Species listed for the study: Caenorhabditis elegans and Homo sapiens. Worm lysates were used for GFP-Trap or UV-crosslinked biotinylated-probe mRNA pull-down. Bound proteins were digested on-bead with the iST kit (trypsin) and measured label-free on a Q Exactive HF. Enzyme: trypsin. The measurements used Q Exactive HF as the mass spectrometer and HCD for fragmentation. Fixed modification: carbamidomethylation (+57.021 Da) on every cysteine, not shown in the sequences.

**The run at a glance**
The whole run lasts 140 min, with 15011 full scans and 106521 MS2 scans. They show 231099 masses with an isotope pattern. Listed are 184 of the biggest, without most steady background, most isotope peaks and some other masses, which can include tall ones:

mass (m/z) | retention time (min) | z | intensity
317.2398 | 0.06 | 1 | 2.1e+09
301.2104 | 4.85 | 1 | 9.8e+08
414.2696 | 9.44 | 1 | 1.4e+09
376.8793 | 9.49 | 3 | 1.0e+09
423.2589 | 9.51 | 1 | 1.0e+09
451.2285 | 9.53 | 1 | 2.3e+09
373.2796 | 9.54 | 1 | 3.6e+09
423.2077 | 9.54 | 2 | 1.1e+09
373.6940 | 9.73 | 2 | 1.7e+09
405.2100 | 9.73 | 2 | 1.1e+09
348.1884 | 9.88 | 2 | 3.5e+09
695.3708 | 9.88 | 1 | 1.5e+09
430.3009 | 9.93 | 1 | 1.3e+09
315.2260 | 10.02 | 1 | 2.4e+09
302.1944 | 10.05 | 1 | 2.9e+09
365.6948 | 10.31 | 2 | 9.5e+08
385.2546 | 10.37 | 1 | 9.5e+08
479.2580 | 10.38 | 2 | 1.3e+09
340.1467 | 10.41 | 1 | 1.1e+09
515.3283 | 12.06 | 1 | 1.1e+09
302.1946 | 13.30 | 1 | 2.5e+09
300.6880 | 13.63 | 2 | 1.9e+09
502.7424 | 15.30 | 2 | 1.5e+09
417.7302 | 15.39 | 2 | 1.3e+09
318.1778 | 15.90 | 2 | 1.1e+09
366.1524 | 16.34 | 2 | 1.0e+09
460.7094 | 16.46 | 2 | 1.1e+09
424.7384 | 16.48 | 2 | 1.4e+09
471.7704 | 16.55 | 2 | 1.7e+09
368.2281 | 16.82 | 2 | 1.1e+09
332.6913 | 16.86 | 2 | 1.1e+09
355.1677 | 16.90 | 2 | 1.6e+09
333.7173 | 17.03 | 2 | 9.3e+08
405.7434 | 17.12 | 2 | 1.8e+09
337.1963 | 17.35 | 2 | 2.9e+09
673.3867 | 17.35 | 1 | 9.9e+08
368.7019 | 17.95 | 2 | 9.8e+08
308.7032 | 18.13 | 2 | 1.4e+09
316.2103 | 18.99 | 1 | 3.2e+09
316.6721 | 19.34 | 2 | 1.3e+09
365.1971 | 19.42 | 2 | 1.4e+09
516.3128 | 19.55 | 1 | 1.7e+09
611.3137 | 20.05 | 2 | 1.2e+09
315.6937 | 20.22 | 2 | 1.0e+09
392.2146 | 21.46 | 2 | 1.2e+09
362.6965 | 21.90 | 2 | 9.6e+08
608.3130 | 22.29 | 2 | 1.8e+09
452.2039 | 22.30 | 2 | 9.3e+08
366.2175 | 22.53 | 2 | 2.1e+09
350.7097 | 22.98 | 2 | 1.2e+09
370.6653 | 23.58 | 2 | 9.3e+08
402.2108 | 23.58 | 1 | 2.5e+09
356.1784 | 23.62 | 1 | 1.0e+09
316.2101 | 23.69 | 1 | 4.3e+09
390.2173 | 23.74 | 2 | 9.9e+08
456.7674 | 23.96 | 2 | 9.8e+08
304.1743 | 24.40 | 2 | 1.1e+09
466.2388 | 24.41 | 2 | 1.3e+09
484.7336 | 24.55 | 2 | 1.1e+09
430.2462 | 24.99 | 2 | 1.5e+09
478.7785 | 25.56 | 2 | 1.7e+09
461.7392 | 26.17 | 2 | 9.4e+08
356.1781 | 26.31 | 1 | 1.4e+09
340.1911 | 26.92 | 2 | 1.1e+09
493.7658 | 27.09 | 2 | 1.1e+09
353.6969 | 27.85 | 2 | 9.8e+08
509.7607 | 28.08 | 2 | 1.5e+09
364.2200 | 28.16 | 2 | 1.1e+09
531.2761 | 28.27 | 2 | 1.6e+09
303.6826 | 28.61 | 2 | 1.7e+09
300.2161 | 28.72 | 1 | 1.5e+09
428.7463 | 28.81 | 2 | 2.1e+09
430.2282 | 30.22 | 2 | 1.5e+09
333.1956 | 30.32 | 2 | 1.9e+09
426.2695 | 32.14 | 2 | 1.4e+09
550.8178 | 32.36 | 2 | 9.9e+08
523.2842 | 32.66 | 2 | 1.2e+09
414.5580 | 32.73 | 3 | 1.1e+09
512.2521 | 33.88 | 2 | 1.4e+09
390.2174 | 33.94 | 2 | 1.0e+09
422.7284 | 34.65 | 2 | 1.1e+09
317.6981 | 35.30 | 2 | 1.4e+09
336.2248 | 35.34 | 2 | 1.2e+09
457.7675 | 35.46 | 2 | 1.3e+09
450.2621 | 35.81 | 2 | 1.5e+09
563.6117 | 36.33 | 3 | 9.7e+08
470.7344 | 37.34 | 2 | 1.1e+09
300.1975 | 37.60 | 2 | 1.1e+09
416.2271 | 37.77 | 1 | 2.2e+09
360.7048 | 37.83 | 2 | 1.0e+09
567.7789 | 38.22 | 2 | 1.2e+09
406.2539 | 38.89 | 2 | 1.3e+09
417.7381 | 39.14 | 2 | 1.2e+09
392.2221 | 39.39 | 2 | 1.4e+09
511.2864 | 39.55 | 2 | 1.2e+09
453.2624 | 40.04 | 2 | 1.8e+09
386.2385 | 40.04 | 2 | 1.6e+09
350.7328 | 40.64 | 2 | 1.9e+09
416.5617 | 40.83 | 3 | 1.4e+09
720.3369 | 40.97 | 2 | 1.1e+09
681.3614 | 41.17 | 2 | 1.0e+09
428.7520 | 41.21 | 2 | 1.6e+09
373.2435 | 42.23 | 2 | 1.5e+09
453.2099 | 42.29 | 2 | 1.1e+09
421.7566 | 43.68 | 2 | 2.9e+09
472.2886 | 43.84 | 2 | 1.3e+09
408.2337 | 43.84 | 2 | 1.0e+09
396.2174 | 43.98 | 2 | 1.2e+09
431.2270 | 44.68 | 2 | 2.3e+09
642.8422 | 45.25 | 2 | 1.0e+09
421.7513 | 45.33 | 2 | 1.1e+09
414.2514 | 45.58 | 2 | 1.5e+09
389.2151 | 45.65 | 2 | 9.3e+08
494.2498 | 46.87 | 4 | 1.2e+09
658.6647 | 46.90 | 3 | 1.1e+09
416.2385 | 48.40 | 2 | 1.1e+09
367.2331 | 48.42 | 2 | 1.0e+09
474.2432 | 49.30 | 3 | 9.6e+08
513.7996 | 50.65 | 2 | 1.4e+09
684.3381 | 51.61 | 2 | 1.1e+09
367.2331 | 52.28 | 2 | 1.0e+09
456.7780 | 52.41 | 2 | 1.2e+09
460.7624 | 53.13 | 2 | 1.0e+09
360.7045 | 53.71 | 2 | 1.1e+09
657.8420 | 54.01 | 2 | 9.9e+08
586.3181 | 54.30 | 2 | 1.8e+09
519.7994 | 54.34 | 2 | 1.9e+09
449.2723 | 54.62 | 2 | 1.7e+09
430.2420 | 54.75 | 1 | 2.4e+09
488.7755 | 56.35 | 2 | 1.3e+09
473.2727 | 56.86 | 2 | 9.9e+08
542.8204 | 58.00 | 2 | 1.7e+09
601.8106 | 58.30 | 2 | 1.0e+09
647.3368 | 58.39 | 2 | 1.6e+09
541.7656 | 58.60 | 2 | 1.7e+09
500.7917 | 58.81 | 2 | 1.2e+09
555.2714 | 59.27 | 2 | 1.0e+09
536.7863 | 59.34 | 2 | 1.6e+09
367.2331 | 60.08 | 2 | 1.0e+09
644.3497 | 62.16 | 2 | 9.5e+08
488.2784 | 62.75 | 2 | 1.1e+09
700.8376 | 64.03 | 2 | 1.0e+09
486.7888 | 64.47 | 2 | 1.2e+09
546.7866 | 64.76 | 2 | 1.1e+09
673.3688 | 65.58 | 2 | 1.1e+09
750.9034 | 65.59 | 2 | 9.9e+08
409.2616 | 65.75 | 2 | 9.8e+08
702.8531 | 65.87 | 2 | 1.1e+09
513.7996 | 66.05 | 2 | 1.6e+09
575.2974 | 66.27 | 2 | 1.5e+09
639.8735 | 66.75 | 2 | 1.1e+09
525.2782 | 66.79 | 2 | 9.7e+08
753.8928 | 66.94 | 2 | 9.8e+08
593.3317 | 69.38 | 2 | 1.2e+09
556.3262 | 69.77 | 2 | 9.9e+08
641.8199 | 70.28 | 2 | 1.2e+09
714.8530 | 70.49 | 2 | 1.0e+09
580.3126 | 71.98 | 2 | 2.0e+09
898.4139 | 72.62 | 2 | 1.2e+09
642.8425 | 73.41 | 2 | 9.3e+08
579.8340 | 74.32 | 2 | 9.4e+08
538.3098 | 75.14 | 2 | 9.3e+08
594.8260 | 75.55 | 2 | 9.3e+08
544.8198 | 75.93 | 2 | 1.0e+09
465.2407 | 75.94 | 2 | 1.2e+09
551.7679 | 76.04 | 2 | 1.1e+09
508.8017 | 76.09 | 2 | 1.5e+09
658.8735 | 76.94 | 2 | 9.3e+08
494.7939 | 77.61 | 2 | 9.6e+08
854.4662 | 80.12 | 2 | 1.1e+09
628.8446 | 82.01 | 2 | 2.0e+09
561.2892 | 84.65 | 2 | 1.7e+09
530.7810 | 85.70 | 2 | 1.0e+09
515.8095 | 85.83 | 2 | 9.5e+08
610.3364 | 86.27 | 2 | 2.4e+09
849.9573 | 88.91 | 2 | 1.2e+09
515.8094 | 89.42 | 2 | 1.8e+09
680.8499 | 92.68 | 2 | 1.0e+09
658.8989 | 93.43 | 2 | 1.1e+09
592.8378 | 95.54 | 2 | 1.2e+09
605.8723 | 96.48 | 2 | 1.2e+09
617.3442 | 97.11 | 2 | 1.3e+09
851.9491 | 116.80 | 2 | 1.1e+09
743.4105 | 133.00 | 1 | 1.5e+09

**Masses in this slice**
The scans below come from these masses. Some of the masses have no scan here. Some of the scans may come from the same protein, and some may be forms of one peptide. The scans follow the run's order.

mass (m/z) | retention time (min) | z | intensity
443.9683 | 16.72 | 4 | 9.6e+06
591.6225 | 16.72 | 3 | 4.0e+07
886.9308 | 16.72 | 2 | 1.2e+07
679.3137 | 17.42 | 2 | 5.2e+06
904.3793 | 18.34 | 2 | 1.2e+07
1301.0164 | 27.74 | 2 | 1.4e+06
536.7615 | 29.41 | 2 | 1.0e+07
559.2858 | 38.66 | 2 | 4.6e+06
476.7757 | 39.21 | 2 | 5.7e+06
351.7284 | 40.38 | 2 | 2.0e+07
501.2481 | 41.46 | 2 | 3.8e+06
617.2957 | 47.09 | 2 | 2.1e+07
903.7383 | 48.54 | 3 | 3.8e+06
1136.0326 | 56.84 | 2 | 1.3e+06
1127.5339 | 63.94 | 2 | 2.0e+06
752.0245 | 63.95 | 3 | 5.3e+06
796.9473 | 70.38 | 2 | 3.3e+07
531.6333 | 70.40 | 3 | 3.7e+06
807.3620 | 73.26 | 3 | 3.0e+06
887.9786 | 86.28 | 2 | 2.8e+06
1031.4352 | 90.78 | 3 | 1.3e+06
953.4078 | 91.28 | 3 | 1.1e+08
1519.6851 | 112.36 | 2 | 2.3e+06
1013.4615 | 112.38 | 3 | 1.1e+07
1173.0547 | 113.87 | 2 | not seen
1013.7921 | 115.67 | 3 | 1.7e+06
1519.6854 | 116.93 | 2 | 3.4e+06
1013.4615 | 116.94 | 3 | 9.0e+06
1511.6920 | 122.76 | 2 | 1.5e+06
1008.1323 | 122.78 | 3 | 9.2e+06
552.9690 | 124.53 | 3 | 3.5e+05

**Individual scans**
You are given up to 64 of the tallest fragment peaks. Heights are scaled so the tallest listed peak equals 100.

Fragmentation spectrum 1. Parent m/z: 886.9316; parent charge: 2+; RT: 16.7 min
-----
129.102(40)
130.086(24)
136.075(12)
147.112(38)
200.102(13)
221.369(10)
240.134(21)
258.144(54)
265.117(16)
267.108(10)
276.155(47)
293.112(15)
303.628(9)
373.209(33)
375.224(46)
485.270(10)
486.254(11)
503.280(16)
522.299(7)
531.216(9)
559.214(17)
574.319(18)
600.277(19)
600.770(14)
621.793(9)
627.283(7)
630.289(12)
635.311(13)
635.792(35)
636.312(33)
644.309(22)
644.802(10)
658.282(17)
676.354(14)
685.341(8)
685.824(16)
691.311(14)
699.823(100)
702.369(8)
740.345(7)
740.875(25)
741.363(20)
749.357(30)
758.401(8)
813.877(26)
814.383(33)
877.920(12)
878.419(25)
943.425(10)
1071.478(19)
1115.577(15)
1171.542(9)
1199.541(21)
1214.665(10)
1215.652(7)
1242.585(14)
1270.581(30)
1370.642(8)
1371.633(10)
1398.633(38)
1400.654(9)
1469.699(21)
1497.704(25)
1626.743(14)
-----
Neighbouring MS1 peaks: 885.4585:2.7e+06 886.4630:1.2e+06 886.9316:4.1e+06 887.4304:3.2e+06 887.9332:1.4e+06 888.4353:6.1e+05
Assignments: 147.112 = y1+, 276.155 = y2+, 375.224 = y3+, 503.280 = y4+, 574.319 = y5+, 702.369 = y6+, 1115.577 = y9+, 676.354 = y11++, 740.875 = y12++, 293.112 = b2+, 559.214 = b4+, 658.282 = b5+, 814.383 = b6+, 943.425 = b7+, 1071.478 = b8+, 1199.541 = b9+, 600.277 = b9++, 1270.581 = b10+, 635.792 = b10++, 1398.633 = b11+, 699.823 = b11++, 1497.704 = b12+, 749.357 = b12++, 1626.743 = b13+, 813.877 = b13++, 129.102 = y1-H2O+, 130.086 = y1-NH3+, 258.144 = y2-H2O+, 485.270 = y4-H2O+, 486.254 = y4-NH3+, 627.283 = b10-NH3++, 691.311 = b11-NH3++, 740.345 = b12-H2O++, 265.117 = a2+, 531.216 = a4+, 630.289 = a5+, 1171.542 = a9+, 1242.585 = a10+, 1370.642 = a11+, 877.920 = precursor-H2O++, 878.419 = precursor-NH3++, 200.102 = int(QA), 267.108 = int(EH), 136.075 = immonium Y
Match: YEEHVREQQAQVEK [99%]
From: Splicing factor 3B subunit 2 (SF3B2, Q13435, Homo sapiens)

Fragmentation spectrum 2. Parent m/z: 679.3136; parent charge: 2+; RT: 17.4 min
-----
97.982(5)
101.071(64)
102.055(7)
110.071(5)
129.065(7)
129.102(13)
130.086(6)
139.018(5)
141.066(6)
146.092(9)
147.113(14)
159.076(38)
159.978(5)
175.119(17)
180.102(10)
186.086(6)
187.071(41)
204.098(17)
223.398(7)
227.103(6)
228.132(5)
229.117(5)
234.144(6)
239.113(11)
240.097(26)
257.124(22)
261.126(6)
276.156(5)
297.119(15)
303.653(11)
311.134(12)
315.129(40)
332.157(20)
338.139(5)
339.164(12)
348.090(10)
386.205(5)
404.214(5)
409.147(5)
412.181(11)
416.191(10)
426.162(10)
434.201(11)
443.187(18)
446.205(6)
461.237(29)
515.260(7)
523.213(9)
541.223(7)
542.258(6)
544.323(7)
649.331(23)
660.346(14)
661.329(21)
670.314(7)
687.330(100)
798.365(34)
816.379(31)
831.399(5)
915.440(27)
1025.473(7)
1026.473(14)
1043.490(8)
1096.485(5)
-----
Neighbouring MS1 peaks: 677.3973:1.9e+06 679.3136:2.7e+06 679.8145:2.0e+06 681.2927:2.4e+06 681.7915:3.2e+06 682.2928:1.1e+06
Assignments: 147.113 = y1+, 276.156 = y2+, 404.214 = y3+, 461.237 = y4+, 687.330 = y6+, 816.379 = y7+, 915.440 = y8+, 1043.490 = y9+, 187.071 = b2+, 315.129 = b3+, 443.187 = b4+, 542.258 = b5+, 129.102 = y1-H2O+, 130.086 = y1-NH3+, 386.205 = y3-H2O+, 798.365 = y7-H2O+, 1025.473 = y9-H2O+, 1026.473 = y9-NH3+, 297.119 = b3-H2O+, 426.162 = b4-NH3+, 159.076 = a2+, 670.314 = precursor-H2O++, 186.086 = int(GQ), 227.103 = int(EP), 228.132 = int(QV), 229.117 = int(VE), 257.124 = int(QQ), 412.181 = int(PEGQ), 541.223 = int(PEGQE), 101.071 = immonium Q, 102.055 = immonium E
Match: DAQQVEPEGQEK [99%]
From: Protein PRRC2C (PRRC2C, Q9Y520, Homo sapiens)

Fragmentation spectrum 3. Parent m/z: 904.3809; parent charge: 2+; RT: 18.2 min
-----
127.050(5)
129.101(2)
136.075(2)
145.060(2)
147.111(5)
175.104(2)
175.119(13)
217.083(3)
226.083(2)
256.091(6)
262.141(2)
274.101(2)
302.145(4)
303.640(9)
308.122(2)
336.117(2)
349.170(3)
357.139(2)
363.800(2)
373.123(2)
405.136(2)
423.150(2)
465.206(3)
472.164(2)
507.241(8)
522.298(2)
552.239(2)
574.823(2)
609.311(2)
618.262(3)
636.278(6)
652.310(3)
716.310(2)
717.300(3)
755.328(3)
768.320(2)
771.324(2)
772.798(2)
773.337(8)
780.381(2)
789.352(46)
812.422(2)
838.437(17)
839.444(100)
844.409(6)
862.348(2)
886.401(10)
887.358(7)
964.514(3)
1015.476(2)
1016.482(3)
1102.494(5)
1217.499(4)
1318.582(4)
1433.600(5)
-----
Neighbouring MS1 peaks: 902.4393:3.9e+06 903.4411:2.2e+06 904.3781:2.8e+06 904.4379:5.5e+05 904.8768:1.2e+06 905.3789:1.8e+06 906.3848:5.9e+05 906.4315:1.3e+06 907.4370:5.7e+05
Assignments: 147.111 = y1+, 262.141 = y2+, 349.170 = y3+, 507.241 = y5+, 636.278 = y6+, 773.337 = y7+, 1015.476 = y9+, 1102.494 = y10+, 1318.582 = y12+, 1433.600 = y13+, 717.300 = y13++, 145.060 = b2+, 274.101 = b3+, 129.101 = y1-H2O+, 618.262 = y6-H2O+, 755.328 = y7-H2O+, 127.050 = b2-H2O+, 256.091 = b3-H2O+, 357.139 = b4-H2O+, 472.164 = b5-H2O+, 1016.482 = y9+ iso1
Match: GSETDTDSEIHESASDK [90%]
From: Protein PRRC2C (PRRC2C, Q9Y520, Homo sapiens)

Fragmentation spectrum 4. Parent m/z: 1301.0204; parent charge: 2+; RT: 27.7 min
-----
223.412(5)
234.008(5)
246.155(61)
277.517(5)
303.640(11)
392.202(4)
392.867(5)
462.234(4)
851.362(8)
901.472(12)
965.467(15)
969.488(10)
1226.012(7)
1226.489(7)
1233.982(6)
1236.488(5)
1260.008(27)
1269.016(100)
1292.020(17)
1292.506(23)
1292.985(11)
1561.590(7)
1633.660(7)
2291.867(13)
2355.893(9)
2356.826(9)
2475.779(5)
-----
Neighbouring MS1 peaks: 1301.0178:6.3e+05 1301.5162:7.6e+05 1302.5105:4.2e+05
Assignments: 246.155 = y2+, 462.234 = y4+, 851.362 = y7+, 1236.488 = y20++, 2355.893 = b19+, 1292.020 = precursor-H2O++, 1292.506 = precursor-NH3++
Match: ESRQEEM[Oxidation]NSQQEEEEMETDAR [55%]; or ESRQEEMNSQQEEEEM[Oxidation]ETDAR [5%]
Localization is not certain.
From: Splicing factor 3B subunit 2 (SF3B2, Q13435, Homo sapiens), if the peptide is right

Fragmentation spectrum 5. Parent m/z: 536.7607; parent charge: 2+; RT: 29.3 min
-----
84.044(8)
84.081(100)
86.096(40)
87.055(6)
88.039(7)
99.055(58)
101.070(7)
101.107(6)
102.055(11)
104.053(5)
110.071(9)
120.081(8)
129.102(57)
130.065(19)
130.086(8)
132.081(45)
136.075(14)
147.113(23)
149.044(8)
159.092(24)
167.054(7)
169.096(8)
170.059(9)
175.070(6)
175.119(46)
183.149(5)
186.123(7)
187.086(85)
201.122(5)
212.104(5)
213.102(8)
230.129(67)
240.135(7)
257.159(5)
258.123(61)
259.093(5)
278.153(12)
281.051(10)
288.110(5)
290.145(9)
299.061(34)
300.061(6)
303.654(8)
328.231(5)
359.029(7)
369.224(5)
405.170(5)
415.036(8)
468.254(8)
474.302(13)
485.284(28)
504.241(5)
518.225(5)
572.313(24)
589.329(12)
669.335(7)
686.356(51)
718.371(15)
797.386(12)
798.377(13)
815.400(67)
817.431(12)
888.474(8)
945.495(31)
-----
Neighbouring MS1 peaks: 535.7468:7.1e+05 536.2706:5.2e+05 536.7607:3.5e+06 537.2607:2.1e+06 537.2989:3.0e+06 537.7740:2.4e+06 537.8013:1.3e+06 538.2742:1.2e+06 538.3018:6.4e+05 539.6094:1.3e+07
Assignments: 175.119 = y1+, 485.284 = y4+, 572.313 = y5+, 686.356 = y6+, 815.400 = y7+, 258.123 = b2+, 257.159 = y2-NH3+, 468.254 = y4-NH3+, 669.335 = y6-NH3+, 797.386 = y7-H2O+, 798.377 = y7-NH3+, 230.129 = a2+, 84.044 = immonium E-H2O, 87.055 = immonium N, 102.055 = immonium E, 159.092 = immonium W
Match: AWENSPNVR [99%]
From: Protein PRRC2C (PRRC2C, Q9Y520, Homo sapiens)

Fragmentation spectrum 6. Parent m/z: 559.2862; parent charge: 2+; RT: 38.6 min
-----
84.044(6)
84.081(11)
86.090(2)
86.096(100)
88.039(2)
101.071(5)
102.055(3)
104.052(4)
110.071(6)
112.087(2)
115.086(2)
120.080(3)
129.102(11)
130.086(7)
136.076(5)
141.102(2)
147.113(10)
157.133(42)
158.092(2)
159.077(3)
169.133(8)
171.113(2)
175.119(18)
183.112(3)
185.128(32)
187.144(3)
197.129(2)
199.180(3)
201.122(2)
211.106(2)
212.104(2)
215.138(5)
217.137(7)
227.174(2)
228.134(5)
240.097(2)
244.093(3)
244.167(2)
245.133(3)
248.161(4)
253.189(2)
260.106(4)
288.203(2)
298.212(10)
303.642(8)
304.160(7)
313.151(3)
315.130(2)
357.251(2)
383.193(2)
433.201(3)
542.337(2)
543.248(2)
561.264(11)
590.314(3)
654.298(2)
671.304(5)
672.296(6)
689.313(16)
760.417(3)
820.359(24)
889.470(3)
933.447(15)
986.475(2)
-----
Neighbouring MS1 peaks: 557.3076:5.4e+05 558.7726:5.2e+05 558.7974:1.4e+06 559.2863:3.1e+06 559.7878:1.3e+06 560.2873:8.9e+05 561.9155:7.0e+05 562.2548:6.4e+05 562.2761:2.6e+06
Assignments: 175.119 = y1+, 304.160 = y2+, 433.201 = y3+, 561.264 = y4+, 689.313 = y5+, 820.359 = y6+, 933.447 = y7+, 185.128 = b2+, 298.212 = b3+, 158.092 = y1-NH3+, 543.248 = y4-H2O+, 671.304 = y5-H2O+, 672.296 = y5-NH3+, 157.133 = a2+, 199.180 = int(LL-CO), 217.137 = int(LM-CO), 227.174 = int(LL), 245.133 = int(LM), 260.106 = int(MQ), 84.044 = immonium E-H2O, 86.096 = immonium L/I, 101.071 = immonium Q, 102.055 = immonium E, 104.052 = immonium M, 112.087 = immonium R-NH3
Match: ALLMQQEER [99%]
From: Splicing factor 3B subunit 2 (SF3B2, Q13435, Homo sapiens)

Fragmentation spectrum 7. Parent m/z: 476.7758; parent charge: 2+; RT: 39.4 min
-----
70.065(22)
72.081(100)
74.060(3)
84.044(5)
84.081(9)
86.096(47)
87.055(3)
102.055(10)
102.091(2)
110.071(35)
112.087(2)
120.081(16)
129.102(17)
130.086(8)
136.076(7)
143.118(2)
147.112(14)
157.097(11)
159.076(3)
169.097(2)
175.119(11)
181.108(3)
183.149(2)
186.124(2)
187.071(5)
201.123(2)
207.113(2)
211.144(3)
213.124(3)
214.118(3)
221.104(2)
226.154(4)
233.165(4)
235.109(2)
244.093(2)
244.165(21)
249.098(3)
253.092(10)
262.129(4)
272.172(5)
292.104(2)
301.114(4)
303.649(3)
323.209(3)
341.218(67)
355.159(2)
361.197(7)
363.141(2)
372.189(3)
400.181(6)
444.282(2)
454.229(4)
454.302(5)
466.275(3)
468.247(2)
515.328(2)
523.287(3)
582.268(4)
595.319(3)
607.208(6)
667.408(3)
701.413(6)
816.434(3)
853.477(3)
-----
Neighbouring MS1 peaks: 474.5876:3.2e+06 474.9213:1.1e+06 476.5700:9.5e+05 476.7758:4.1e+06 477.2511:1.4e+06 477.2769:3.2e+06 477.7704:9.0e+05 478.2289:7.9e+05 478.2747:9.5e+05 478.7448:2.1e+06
Assignments: 147.112 = y1+, 244.165 = y2+, 341.218 = y3+, 454.302 = y4+, 667.408 = y6+, 853.477 = y8+, 157.097 = b2+, 400.181 = b4+, 130.086 = y1-NH3+, 226.154 = y2-H2O+, 323.209 = y3-H2O+, 129.102 = a2+, 372.189 = a4+, 159.076 = int(GE-CO), 183.149 = int(LP-CO), 186.124 = int(NV-CO), 187.071 = int(GE), 211.144 = int(LP), 214.118 = int(NV), 244.093 = int(EN), 301.114 = int(GEN), 70.065 = immonium P, 72.081 = immonium V, 84.044 = immonium E-H2O, 84.081 = immonium K-NH3, 86.096 = immonium L/I, 87.055 = immonium N, 102.055 = immonium E
Match: VGENVLPPK [99%]
From: Protein PRRC2C (PRRC2C, Q9Y520, Homo sapiens)

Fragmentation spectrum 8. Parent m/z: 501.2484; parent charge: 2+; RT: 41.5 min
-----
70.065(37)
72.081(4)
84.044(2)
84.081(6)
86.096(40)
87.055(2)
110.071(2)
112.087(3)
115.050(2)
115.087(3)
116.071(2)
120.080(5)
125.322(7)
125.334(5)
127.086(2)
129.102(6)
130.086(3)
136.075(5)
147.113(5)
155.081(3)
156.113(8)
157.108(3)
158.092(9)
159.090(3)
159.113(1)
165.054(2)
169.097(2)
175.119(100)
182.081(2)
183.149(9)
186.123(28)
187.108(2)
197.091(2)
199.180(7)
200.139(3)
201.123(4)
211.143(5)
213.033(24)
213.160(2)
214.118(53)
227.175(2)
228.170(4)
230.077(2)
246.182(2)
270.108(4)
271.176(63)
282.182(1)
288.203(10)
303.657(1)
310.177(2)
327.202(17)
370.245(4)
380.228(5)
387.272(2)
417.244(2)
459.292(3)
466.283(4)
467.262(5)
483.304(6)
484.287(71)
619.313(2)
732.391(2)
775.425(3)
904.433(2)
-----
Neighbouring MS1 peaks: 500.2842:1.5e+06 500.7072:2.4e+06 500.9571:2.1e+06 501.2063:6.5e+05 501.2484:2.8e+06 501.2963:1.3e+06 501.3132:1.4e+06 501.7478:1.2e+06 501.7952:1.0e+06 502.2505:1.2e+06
Assignments: 175.119 = y1+, 288.203 = y2+, 417.244 = y3+, 732.391 = y6+, 904.433 = y8+, 155.081 = b2+, 270.108 = b3+, 157.108 = y1-H2O+, 158.092 = y1-NH3+, 271.176 = y2-NH3+, 127.086 = a2+, 201.123 = int(LS), 70.065 = immonium P, 84.044 = immonium E-H2O, 86.096 = immonium L/I, 112.087 = immonium R-NH3
Match: PGDLSDELR [99%]
From: Splicing factor 3B subunit 2 (SF3B2, Q13435, Homo sapiens)

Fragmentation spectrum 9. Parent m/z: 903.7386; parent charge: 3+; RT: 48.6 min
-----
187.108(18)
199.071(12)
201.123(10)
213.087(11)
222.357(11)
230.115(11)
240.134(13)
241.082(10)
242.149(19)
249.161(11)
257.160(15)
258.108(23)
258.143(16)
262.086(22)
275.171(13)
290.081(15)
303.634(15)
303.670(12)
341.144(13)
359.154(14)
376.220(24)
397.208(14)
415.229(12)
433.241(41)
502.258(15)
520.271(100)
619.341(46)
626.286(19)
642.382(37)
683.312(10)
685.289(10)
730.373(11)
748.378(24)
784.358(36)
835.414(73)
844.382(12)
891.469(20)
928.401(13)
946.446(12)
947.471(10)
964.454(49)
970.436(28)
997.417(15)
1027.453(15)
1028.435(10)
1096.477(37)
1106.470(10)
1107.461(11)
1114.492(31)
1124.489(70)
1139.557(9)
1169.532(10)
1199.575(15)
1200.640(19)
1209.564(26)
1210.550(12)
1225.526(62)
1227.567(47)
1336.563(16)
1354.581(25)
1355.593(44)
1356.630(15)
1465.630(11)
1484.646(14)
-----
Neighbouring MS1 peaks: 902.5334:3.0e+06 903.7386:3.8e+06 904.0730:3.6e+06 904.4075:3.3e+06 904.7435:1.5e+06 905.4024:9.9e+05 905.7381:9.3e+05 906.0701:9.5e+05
Assignments: 275.171 = y2+, 376.220 = y3+, 433.241 = y4+, 520.271 = y5+, 619.341 = y6+, 748.378 = y7+, 835.414 = y8+, 964.454 = y9+, 1124.489 = y10+, 1225.526 = y11+, 1354.581 = y12+, 187.108 = b2+, 626.286 = b7+, 683.312 = b8+, 784.358 = b9+, 970.436 = b10+, 1027.453 = b11+, 1114.492 = b12+, 1227.567 = b13+, 257.160 = y2-H2O+, 258.143 = y2-NH3+, 415.229 = y4-H2O+, 502.258 = y5-H2O+, 730.373 = y7-H2O+, 946.446 = y9-H2O+, 1106.470 = y10-H2O+, 1107.461 = y10-NH3+, 1336.563 = y12-H2O+, 1465.630 = y13-NH3+, 1096.477 = b12-H2O+, 1209.564 = b13-H2O+, 1199.575 = a13+, 201.123 = int(SL), 230.115 = int(TQ), 242.149 = int(LQ), 258.108 = int(QE), 262.086 = int(TC), 290.081 = int(CE), 341.144 = int(QET-H2O), 359.154 = int(QET)
Match: VSGGSTHGTWGSLQETCESEVSGTQK [99%]
From: Trinucleotide repeat-containing gene 6A protein (TNRC6A, Q8NDV7, Homo sapiens)

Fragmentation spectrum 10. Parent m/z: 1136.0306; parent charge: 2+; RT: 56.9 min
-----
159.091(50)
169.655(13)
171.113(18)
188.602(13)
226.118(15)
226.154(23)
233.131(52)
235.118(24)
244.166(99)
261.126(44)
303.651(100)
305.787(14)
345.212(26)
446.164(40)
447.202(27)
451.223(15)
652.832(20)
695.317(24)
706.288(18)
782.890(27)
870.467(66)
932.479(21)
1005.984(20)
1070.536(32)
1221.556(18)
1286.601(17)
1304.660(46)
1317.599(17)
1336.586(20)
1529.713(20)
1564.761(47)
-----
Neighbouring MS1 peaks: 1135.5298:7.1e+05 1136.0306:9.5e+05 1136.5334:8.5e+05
Assignments: 244.166 = y2+, 345.212 = y3+, 870.467 = y8+, 1070.536 = y10+, 1304.660 = y12+, 652.832 = y12++, 1564.761 = y14+, 782.890 = y14++, 261.126 = b2+, 447.202 = b3+, 706.288 = b6+, 226.154 = y2-H2O+, 1336.586 = b12-CH4SO+, 233.131 = a2+, 226.118 = int(PQ), 235.118 = int(PH), 446.164 = int(WGSD), 695.317 = int(PYPHAE), 159.091 = immonium W
Match: M[Oxidation]LWGSDPYPHAEPQQATTPK with an M+1 precursor [90%]
From: Protein PRRC2C (PRRC2C, Q9Y520, Homo sapiens)

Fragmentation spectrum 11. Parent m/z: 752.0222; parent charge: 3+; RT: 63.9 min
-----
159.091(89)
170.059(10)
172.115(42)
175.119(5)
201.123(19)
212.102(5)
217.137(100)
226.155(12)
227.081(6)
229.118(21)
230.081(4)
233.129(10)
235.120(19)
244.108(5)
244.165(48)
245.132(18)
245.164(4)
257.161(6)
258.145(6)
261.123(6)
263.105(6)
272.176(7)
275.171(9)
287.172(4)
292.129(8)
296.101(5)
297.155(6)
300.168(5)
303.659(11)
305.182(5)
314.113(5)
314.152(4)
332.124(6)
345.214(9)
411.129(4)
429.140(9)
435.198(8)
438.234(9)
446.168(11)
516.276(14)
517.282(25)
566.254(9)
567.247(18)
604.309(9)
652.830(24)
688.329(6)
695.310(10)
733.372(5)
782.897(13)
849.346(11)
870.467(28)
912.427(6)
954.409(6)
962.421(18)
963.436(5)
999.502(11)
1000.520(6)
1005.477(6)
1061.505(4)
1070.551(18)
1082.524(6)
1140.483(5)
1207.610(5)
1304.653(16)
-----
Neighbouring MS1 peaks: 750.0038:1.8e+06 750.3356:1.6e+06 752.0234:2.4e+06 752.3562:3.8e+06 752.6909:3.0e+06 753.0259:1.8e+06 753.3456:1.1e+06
Assignments: 244.165 = y2+, 345.214 = y3+, 870.467 = y8+, 999.502 = y9+, 1070.551 = y10+, 1207.610 = y11+, 604.309 = y11++, 1304.653 = y12+, 652.830 = y12++, 782.897 = y14++, 912.427 = y17++, 1005.477 = y18++, 245.132 = b2+, 226.155 = y2-H2O+, 217.137 = a2+, 233.129 = int(PY-CO), 235.120 = int(PH), 244.108 = int(WG), 261.123 = int(PY), 272.176 = int(LW-CO), 300.168 = int(LW), 435.198 = int(PHAE), 446.168 = int(WGSD), 695.310 = int(PYPHAE), 159.091 = immonium W
Match: MLWGSDPYPHAEPQQATTPK [99%]
From: Protein PRRC2C (PRRC2C, Q9Y520, Homo sapiens)

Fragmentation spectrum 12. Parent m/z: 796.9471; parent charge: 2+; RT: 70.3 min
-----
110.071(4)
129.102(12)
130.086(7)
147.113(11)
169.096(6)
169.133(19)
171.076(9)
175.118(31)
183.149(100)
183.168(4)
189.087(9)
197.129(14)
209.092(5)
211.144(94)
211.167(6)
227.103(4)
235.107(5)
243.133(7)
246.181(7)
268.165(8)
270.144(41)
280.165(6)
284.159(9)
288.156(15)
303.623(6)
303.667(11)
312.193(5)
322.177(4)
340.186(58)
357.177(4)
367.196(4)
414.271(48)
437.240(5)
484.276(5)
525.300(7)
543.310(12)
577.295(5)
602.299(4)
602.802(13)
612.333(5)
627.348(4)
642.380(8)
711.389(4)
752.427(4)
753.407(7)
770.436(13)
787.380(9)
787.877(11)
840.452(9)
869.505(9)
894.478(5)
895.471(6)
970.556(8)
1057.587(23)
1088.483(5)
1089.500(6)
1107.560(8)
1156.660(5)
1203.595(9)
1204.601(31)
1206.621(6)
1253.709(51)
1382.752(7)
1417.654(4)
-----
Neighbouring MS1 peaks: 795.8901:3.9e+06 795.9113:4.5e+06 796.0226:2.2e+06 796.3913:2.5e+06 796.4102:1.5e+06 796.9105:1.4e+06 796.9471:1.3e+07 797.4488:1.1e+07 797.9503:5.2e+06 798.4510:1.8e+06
Assignments: 147.113 = y1+, 246.181 = y2+, 414.271 = y4+, 543.310 = y5+, 642.380 = y6+, 770.436 = y7+, 869.505 = y8+, 970.556 = y9+, 1057.587 = y10+, 1156.660 = y11+, 1253.709 = y12+, 1382.752 = y13+, 211.144 = b2+, 340.186 = b3+, 437.240 = b4+, 129.102 = y1-H2O+, 130.086 = y1-NH3+, 525.300 = y5-H2O+, 752.427 = y7-H2O+, 753.407 = y7-NH3+, 322.177 = b3-H2O+, 183.149 = a2+, 312.193 = a3+, 169.096 = int(PA), 169.133 = int(PV-CO), 171.076 = int(ST-H2O), 189.087 = int(ST), 197.129 = int(PV), 209.092 = int(EP-H2O), 227.103 = int(EP), 243.133 = int(LE), 268.165 = int(PAV), 270.144 = int(VST-H2O), 284.159 = int(PVS), 288.156 = int(VST), 357.177 = int(QVE), 484.276 = int(PVSTV), 612.333 = int(PVSTVQ)
Match: PLEPVSTVQVEPAVK [99%]
From: Protein PRRC2C (PRRC2C, Q9Y520, Homo sapiens)

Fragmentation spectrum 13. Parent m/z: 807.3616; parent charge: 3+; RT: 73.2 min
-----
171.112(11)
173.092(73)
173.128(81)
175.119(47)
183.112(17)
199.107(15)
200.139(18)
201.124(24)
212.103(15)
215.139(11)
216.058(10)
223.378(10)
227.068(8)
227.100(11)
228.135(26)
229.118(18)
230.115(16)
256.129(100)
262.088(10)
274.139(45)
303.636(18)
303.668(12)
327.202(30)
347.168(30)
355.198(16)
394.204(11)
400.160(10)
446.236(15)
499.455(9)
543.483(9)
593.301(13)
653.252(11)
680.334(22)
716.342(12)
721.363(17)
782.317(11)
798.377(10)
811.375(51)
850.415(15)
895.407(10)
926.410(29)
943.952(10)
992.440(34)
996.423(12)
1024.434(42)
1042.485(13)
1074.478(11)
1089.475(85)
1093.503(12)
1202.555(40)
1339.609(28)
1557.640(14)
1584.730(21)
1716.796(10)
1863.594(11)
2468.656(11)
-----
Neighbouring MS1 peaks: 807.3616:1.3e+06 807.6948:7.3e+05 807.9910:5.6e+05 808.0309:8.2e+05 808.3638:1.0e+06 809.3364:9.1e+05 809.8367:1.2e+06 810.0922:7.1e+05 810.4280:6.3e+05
Assignments: 175.119 = y1+, 593.301 = y5+, 680.334 = y6+, 811.375 = y7+, 926.410 = y8+, 1089.475 = y9+, 1202.555 = y10+, 1339.609 = y11+, 1584.730 = y14+, 1024.434 = y19++, 173.092 = b2+, 274.139 = b3+, 992.440 = y19-CH4SO++, 256.129 = b3-H2O+, 355.198 = b4-H2O+, 173.128 = int(TV-CO), 183.112 = int(TV-H2O), 201.124 = int(TV)
Match: TATVGGAM[Oxidation]MGSTHIYDMSTVMSR [50%]; or TATVGGAMM[Oxidation]GSTHIYDMSTVMSR [50%]
Localization is not certain.
From: Splicing factor 3B subunit 2 (SF3B2, Q13435, Homo sapiens)

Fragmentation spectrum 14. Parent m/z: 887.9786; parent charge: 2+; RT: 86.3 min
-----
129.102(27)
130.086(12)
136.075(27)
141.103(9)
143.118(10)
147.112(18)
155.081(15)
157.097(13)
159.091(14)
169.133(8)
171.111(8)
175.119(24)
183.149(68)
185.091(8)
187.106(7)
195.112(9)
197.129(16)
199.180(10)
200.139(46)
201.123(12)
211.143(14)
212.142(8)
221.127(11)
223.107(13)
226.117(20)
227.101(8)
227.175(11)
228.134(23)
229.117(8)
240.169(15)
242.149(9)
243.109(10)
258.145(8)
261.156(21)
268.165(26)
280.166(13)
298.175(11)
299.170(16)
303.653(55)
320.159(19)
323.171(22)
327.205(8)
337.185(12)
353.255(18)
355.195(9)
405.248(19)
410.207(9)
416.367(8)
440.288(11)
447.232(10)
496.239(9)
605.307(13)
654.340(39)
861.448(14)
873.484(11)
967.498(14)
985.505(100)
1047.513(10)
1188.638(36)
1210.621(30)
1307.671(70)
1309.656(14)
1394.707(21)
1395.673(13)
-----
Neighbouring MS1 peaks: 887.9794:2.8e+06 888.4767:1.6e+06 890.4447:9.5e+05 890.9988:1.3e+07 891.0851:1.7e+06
Assignments: 147.112 = y1+, 261.156 = y2+, 447.232 = y3+, 605.307 = y5+, 985.505 = y9+, 1210.621 = y11+, 1307.671 = y12+, 654.340 = y12++, 1394.707 = y13+, 171.111 = b2+, 268.165 = b3+, 129.102 = y1-H2O+, 130.086 = y1-NH3+, 967.498 = y9-H2O+, 143.118 = a2+, 240.169 = a3+, 258.145 = int(VSA), 280.166 = int(PIS-H2O), 298.175 = int(PIS), 323.171 = int(PPQ), 355.195 = int(GPIS), 159.091 = immonium W
Match: LGPISPPQPPSVSAWNK [99%]
From: Protein PRRC2C (PRRC2C, Q9Y520, Homo sapiens)

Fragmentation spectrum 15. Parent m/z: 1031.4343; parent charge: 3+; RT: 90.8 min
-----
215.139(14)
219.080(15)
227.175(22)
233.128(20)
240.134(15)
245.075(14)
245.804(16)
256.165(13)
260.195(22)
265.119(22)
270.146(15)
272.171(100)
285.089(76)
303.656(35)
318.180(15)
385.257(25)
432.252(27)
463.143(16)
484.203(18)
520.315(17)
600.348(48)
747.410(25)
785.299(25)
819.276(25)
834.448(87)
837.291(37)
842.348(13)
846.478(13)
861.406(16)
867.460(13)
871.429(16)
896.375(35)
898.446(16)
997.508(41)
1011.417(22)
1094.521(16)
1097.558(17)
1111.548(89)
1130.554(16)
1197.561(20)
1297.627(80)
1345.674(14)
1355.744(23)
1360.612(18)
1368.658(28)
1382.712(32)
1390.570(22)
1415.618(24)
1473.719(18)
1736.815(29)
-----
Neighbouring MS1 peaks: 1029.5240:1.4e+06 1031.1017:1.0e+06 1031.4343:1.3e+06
Assignments: 272.171 = y2+, 385.257 = y3+, 600.348 = y5+, 747.410 = y6+, 834.448 = y7+, 997.508 = y8+, 1111.548 = y9+, 1297.627 = y10+, 1368.658 = y11+, 219.080 = b2+, 463.143 = b4+, 837.291 = b8+, 1094.521 = y9-NH3+, 819.276 = b8-H2O+, 240.134 = int(PAA), 245.075 = int(ED), 484.203 = int(PAAED)
Match: AM[Oxidation]EDTSGEPAAEDEGDTAWNYSFSQLPR with an M+2 precursor [90%]
From: Telomerase Cajal body protein 1 (WRAP53, Q9BUR4, Homo sapiens)

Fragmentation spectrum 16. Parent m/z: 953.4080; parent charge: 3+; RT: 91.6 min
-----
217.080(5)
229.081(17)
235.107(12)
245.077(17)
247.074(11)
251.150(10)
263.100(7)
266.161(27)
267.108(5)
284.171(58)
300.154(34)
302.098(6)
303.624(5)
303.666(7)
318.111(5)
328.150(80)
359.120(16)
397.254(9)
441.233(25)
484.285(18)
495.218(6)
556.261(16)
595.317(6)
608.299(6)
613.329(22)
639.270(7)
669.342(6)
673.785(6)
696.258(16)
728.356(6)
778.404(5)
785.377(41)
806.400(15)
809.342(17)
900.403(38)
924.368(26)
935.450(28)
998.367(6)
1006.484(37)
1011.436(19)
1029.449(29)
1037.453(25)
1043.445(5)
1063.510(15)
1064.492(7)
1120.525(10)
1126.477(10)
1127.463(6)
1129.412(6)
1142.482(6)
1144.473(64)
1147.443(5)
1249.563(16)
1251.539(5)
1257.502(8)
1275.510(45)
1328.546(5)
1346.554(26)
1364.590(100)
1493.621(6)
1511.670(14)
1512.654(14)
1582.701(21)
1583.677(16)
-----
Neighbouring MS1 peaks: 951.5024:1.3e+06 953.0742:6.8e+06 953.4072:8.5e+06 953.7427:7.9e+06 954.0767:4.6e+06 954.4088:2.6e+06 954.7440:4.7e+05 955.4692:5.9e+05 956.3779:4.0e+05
Assignments: 284.171 = y2+, 397.254 = y3+, 484.285 = y4+, 613.329 = y5+, 728.356 = y6+, 785.377 = y7+, 900.403 = y8+, 1029.449 = y9+, 1144.473 = y10+, 1275.510 = y11+, 1346.554 = y12+, 673.785 = y12++, 1493.621 = y13+, 1064.492 = b10+, 1512.654 = b14+, 1583.677 = b15+, 266.161 = y2-H2O+, 595.317 = y5-H2O+, 1011.436 = y9-H2O+, 1126.477 = y10-H2O+, 1257.502 = y11-H2O+, 1328.546 = y12-H2O+, 1142.482 = y21-H2O++, 302.098 = int(GED), 318.111 = int(AMD), 359.120 = int(GGED), 495.218 = int(DLHE)
Match: [Carbamyl]-ADVLDLHEAGGEDFAMDEDGDESIHK [70%]
From: RNA-binding protein 8A (RBM8A, Q9Y5S9, Homo sapiens), if the peptide is right

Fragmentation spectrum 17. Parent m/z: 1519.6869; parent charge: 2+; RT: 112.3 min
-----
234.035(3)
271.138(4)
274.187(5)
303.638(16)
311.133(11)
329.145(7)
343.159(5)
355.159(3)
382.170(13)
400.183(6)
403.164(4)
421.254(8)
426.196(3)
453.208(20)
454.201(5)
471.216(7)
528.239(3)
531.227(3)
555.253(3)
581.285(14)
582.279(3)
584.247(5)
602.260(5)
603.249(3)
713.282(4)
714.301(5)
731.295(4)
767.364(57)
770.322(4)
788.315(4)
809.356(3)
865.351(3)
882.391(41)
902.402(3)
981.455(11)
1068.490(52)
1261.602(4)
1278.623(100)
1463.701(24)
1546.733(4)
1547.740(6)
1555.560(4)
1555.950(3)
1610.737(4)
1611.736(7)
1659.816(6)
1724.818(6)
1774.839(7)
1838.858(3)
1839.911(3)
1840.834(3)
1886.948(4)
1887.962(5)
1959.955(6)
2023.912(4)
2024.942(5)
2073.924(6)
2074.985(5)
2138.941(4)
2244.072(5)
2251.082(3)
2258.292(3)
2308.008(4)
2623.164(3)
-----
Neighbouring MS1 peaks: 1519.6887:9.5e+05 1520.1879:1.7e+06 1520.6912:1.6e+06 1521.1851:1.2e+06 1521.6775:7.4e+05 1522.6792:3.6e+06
Assignments: 274.187 = y2+, 421.254 = y3+, 581.285 = y4+, 767.364 = y5+, 882.391 = y6+, 981.455 = y7+, 1068.490 = y8+, 1278.623 = y10+, 1463.701 = y12+, 1610.737 = y13+, 1838.858 = y15+, 2023.912 = y17+, 2251.082 = y19+, 329.145 = b3+, 400.183 = b4+, 471.216 = b5+, 602.260 = b6+, 731.295 = b7+, 788.315 = b8+, 865.351 = y6-NH3+, 1261.602 = y10-NH3+, 1546.733 = y13-CH4SO+, 1659.816 = y14-CH4SO+, 2244.072 = y20-CH4SO+, 311.133 = b3-H2O+, 382.170 = b4-H2O+, 453.208 = b5-H2O+, 454.201 = b5-NH3+, 584.247 = b6-H2O+, 713.282 = b7-H2O+, 770.322 = b8-H2O+, 271.138 = int(AQA), 403.164 = int(AAME), 1547.740 = y13-CH4SO+ iso1, 1611.736 = y13+ iso1
Match: EAQAAMEGLNGQDLM[Oxidation]GQPISVDWCFVR [99%]
From: RNA-binding protein 8A (RBM8A, Q9Y5S9, Homo sapiens)

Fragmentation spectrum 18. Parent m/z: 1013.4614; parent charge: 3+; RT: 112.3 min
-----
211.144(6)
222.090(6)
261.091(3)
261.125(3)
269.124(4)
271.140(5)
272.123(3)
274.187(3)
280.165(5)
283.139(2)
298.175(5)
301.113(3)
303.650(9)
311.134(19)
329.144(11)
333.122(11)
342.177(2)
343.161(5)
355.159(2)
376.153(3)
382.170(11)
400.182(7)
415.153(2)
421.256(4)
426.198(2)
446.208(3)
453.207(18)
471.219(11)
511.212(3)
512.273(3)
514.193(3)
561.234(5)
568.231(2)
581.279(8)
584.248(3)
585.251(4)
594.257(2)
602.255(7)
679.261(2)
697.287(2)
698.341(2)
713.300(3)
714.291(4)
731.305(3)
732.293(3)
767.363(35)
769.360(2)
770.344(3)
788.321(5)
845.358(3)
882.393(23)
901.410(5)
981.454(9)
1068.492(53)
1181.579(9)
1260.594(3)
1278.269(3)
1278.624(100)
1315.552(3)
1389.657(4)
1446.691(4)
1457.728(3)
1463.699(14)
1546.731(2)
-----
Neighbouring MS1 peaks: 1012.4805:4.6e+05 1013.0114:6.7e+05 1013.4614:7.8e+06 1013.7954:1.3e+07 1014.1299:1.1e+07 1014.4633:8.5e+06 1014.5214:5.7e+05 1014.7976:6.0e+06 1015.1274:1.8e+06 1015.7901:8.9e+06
Same neutral mass as scan 17, in a different charge state and at about the same time. Recurring here: scan 17's y3+, y4+, y5+, y6+, y7+, y8+, y10+ and y12+.
Assignments: 274.187 = y2+, 421.256 = y3+, 581.279 = y4+, 767.363 = y5+, 882.393 = y6+, 981.454 = y7+, 1068.492 = y8+, 1181.579 = y9+, 1278.624 = y10+, 1463.699 = y12+, 329.144 = b3+, 400.182 = b4+, 471.219 = b5+, 602.255 = b6+, 731.305 = b7+, 788.321 = b8+, 901.410 = b9+, 1315.552 = b13+, 1389.657 = y11-NH3+, 1446.691 = y12-NH3+, 311.134 = b3-H2O+, 382.170 = b4-H2O+, 453.207 = b5-H2O+, 584.248 = b6-H2O+, 713.300 = b7-H2O+, 211.144 = int(PI), 261.091 = int(ME), 261.125 = int(LM[Oxidation]), 271.140 = int(AQA), 280.165 = int(PIS-H2O), 283.139 = int(GQP), 298.175 = int(PIS), 301.113 = int(GQD), 333.122 = int(M[Oxidation]GQ), 342.177 = int(AQAA), 376.153 = int(DLM[Oxidation]), 415.153 = int(NGQD), 446.208 = int(LM[Oxidation]GQ), 512.273 = int(PISVD)
Match: EAQAAMEGLNGQDLM[Oxidation]GQPISVDWCFVR [99%]
From: RNA-binding protein 8A (RBM8A, Q9Y5S9, Homo sapiens)

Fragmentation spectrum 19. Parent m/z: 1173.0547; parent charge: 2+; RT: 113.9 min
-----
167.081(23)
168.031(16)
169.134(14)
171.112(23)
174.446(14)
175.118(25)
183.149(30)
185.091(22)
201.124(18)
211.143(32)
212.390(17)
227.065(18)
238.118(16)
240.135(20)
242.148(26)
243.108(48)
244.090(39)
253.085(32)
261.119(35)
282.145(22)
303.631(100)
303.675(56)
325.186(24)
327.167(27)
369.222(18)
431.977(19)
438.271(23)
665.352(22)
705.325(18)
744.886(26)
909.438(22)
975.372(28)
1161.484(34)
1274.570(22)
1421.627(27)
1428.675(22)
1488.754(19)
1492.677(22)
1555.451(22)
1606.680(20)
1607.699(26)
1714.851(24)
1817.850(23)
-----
Assignments: 253.085 = y2+, 975.372 = y10+, 1161.484 = y12+, 1274.570 = y13+, 1421.627 = y14+, 1492.677 = y15+, 171.112 = b2+, 1428.675 = y15-CH4SO+, 240.135 = b3-H2O+, 327.167 = b4-H2O+, 244.090 = int(GGE), 282.145 = int(PSP), 325.186 = int(PIN)
Match: GISSPSPINAFLSVDHLGGGGESM[Oxidation] [90%]
From: Trinucleotide repeat-containing gene 6A protein (TNRC6A, Q8NDV7, Homo sapiens)

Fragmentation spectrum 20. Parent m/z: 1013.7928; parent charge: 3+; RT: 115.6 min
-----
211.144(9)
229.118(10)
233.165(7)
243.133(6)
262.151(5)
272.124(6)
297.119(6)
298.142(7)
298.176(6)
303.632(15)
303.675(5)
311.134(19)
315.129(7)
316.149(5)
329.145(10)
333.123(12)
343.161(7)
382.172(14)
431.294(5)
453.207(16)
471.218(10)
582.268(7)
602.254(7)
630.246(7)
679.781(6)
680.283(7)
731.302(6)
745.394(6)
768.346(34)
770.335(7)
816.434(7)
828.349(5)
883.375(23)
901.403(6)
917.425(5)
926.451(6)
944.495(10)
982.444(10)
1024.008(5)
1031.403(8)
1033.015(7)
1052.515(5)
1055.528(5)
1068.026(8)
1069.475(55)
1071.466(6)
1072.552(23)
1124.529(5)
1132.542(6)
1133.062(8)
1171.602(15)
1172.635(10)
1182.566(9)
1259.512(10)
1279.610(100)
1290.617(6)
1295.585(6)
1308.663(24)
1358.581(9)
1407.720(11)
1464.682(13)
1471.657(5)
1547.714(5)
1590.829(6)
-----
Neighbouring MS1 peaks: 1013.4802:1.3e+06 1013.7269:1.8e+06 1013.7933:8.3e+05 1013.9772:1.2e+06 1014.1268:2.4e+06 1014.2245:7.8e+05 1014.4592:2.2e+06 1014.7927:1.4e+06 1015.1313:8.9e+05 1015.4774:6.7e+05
Assignments: no ion series assigned
Match: unidentified

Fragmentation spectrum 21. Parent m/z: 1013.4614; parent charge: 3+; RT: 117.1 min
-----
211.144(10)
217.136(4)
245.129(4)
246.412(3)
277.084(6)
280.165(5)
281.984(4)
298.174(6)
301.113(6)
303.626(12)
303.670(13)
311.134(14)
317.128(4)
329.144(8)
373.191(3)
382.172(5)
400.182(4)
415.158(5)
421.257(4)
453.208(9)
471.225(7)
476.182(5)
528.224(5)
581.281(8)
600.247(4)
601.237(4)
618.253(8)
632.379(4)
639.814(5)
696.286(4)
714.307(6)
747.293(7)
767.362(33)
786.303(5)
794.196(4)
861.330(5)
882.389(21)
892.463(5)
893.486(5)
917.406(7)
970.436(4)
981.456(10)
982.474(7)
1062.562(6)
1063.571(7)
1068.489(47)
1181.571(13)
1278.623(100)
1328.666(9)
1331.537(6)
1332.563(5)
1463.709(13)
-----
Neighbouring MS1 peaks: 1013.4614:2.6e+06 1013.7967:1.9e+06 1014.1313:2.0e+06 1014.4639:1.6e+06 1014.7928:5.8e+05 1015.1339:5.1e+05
The same precursor as scan 18, but 5 min later. A modification may sit on another residue here, which would move the fragments between the two sites. Recurring here: scan 18's y4+, y5+, y6+, y7+, y8+, y9+, y10+ and y12+.
Assignments: 421.257 = y3+, 581.281 = y4+, 767.362 = y5+, 882.389 = y6+, 981.456 = y7+, 1068.489 = y8+, 1181.571 = y9+, 1278.623 = y10+, 639.814 = y10++, 1463.709 = y12+, 329.144 = b3+, 400.182 = b4+, 618.253 = b6+, 747.293 = b7+, 917.406 = b9+, 1331.537 = b13+, 311.134 = b3-H2O+, 382.172 = b4-H2O+, 453.208 = b5-H2O+, 600.247 = b6-H2O+, 786.303 = b8-H2O+, 211.144 = int(PI), 217.136 = int(LM-CO), 245.129 = int(LM), 277.084 = int(M[Oxidation]E), 280.165 = int(PIS-H2O), 298.174 = int(PIS), 301.113 = int(GQD), 317.128 = int(MGQ), 415.158 = int(NGQD)
Match: EAQAAM[Oxidation]EGLNGQDLMGQPISVDWCFVR [99%]
From: RNA-binding protein 8A (RBM8A, Q9Y5S9, Homo sapiens)

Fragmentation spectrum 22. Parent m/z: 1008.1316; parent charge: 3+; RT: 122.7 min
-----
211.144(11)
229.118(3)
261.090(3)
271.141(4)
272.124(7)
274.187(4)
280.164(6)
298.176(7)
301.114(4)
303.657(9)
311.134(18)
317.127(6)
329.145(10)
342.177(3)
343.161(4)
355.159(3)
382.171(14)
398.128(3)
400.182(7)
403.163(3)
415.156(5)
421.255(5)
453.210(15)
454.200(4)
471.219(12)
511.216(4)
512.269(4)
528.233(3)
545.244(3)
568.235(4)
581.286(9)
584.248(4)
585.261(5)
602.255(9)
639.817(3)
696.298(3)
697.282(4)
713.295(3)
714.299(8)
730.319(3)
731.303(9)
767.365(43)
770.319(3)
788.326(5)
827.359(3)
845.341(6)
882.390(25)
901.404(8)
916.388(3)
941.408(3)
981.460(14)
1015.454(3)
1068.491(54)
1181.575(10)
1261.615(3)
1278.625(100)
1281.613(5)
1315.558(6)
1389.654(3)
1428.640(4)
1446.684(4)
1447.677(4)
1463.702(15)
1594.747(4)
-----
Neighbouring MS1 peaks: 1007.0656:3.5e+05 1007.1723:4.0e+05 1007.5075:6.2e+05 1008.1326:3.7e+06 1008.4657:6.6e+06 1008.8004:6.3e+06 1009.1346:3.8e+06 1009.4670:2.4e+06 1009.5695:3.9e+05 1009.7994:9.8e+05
Compared with scan 17, the neutral mass is about 15.99 Da lighter. Shared peaks include scan 17's y3+, y4+, y5+, y6+, y7+, y8+, y10+ and y12+. Shifted by that mass: that scan's y13+ to 1594.747.
Assignments: 274.187 = y2+, 421.255 = y3+, 581.286 = y4+, 767.365 = y5+, 882.390 = y6+, 981.460 = y7+, 1068.491 = y8+, 1181.575 = y9+, 1278.625 = y10+, 639.817 = y10++, 1463.702 = y12+, 1594.747 = y13+, 329.145 = b3+, 400.182 = b4+, 471.219 = b5+, 602.255 = b6+, 731.303 = b7+, 788.326 = b8+, 901.404 = b9+, 1015.454 = b10+, 1315.558 = b13+, 1428.640 = b14+, 1389.654 = y11-NH3+, 1446.684 = y12-NH3+, 311.134 = b3-H2O+, 382.171 = b4-H2O+, 453.210 = b5-H2O+, 584.248 = b6-H2O+, 713.295 = b7-H2O+, 770.319 = b8-H2O+, 211.144 = int(PI), 229.118 = int(DL), 261.090 = int(ME), 271.141 = int(AQA), 280.164 = int(PIS-H2O), 298.176 = int(PIS), 301.114 = int(GQD), 317.127 = int(MGQ), 342.177 = int(AQAA), 403.163 = int(AAME), 415.156 = int(NGQD), 512.269 = int(PISVD), 1447.677 = y12-NH3+ iso1
Match: EAQAAMEGLNGQDLMGQPISVDWCFVR [99%]
From: RNA-binding protein 8A (RBM8A, Q9Y5S9, Homo sapiens)

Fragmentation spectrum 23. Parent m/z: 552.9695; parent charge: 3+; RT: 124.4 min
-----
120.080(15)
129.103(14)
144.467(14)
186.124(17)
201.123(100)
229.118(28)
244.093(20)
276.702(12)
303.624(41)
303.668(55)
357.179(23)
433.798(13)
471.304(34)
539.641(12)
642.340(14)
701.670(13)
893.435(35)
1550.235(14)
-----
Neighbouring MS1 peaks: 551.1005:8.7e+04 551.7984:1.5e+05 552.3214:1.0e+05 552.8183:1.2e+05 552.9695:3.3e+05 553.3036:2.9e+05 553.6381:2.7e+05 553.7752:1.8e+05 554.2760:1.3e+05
Assignments: 471.304 = y4+, 229.118 = b2+, 201.123 = a2+, 357.179 = int(LDQ)
Match: DLLDQILM[Oxidation]LDPAKR [55%]
From: Serine/threonine-protein kinase PRP4 homolog (PRP4K, Q13523, Homo sapiens), if the peptide is right

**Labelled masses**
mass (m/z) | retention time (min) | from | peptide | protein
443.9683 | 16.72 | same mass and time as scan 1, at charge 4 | YEEHVREQQAQVEK | SF3B2
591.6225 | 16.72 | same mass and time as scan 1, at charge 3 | YEEHVREQQAQVEK | SF3B2
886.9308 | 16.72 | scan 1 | YEEHVREQQAQVEK | SF3B2
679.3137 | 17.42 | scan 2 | DAQQVEPEGQEK | PRRC2C
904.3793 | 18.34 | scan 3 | GSETDTDSEIHESASDK | PRRC2C
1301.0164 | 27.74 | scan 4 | ESRQEEM[Oxidation]NSQQEEEEMETDAR (uncertain) | SF3B2, if the peptide is right
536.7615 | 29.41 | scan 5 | AWENSPNVR | PRRC2C
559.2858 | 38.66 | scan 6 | ALLMQQEER | SF3B2
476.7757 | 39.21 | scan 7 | VGENVLPPK | PRRC2C
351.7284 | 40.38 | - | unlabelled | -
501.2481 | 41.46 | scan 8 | PGDLSDELR | SF3B2
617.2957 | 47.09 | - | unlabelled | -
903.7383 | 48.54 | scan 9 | VSGGSTHGTWGSLQETCESEVSGTQK | TNRC6A
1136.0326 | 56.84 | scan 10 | M[Oxidation]LWGSDPYPHAEPQQATTPK with an M+1 precursor | PRRC2C
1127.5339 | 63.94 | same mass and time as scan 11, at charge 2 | MLWGSDPYPHAEPQQATTPK | PRRC2C
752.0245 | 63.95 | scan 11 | MLWGSDPYPHAEPQQATTPK | PRRC2C
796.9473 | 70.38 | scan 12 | PLEPVSTVQVEPAVK | PRRC2C
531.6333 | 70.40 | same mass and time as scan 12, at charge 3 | PLEPVSTVQVEPAVK | PRRC2C
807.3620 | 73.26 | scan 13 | TATVGGAM[Oxidation]MGSTHIYDMSTVMSR (site uncertain) | SF3B2
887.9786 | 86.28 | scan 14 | LGPISPPQPPSVSAWNK | PRRC2C
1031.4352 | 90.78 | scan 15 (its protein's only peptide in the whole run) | AM[Oxidation]EDTSGEPAAEDEGDTAWNYSFSQLPR with an M+2 precursor | WRAP53 (rests on one peptide)
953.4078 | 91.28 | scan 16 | [Carbamyl]-ADVLDLHEAGGEDFAMDEDGDESIHK (uncertain) | RBM8A, if the peptide is right
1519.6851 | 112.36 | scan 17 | EAQAAMEGLNGQDLM[Oxidation]GQPISVDWCFVR | RBM8A
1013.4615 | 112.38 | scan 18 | EAQAAMEGLNGQDLM[Oxidation]GQPISVDWCFVR | RBM8A
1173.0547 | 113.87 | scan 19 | GISSPSPINAFLSVDHLGGGGESM[Oxidation] | TNRC6A
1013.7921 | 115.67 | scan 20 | unlabelled | -
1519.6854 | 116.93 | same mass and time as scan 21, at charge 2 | EAQAAM[Oxidation]EGLNGQDLMGQPISVDWCFVR | RBM8A
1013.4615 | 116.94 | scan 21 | EAQAAM[Oxidation]EGLNGQDLMGQPISVDWCFVR | RBM8A
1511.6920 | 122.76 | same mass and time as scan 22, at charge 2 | EAQAAMEGLNGQDLMGQPISVDWCFVR | RBM8A
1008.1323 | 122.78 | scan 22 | EAQAAMEGLNGQDLMGQPISVDWCFVR | RBM8A
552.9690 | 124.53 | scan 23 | DLLDQILM[Oxidation]LDPAKR (uncertain) | PRP4K, if the peptide is right

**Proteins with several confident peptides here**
- Scans 1, 6, 8 and 13: 4 peptides of Splicing factor 3B subunit 2 (SF3B2, Q13435, Homo sapiens). These scans cover residues 155-163, 606-614, 792-814 and 844-857 of its 895 residues. Scan 4 may belong here too.
- Scans 2, 3, 5, 7, 10, 11, 12 and 14: 7 peptides of Protein PRRC2C (PRRC2C, Q9Y520, Homo sapiens). These scans cover residues 805-824, 1106-1120, 1262-1278, 1527-1535, 2009-2025, 2130-2141 and 2256-2264 of its 2896 residues.
- Scans 9 and 19: 2 peptides of Trinucleotide repeat-containing gene 6A protein (TNRC6A, Q8NDV7, Homo sapiens). These scans cover residues 411-436 and 1939-1962 of its 1962 residues.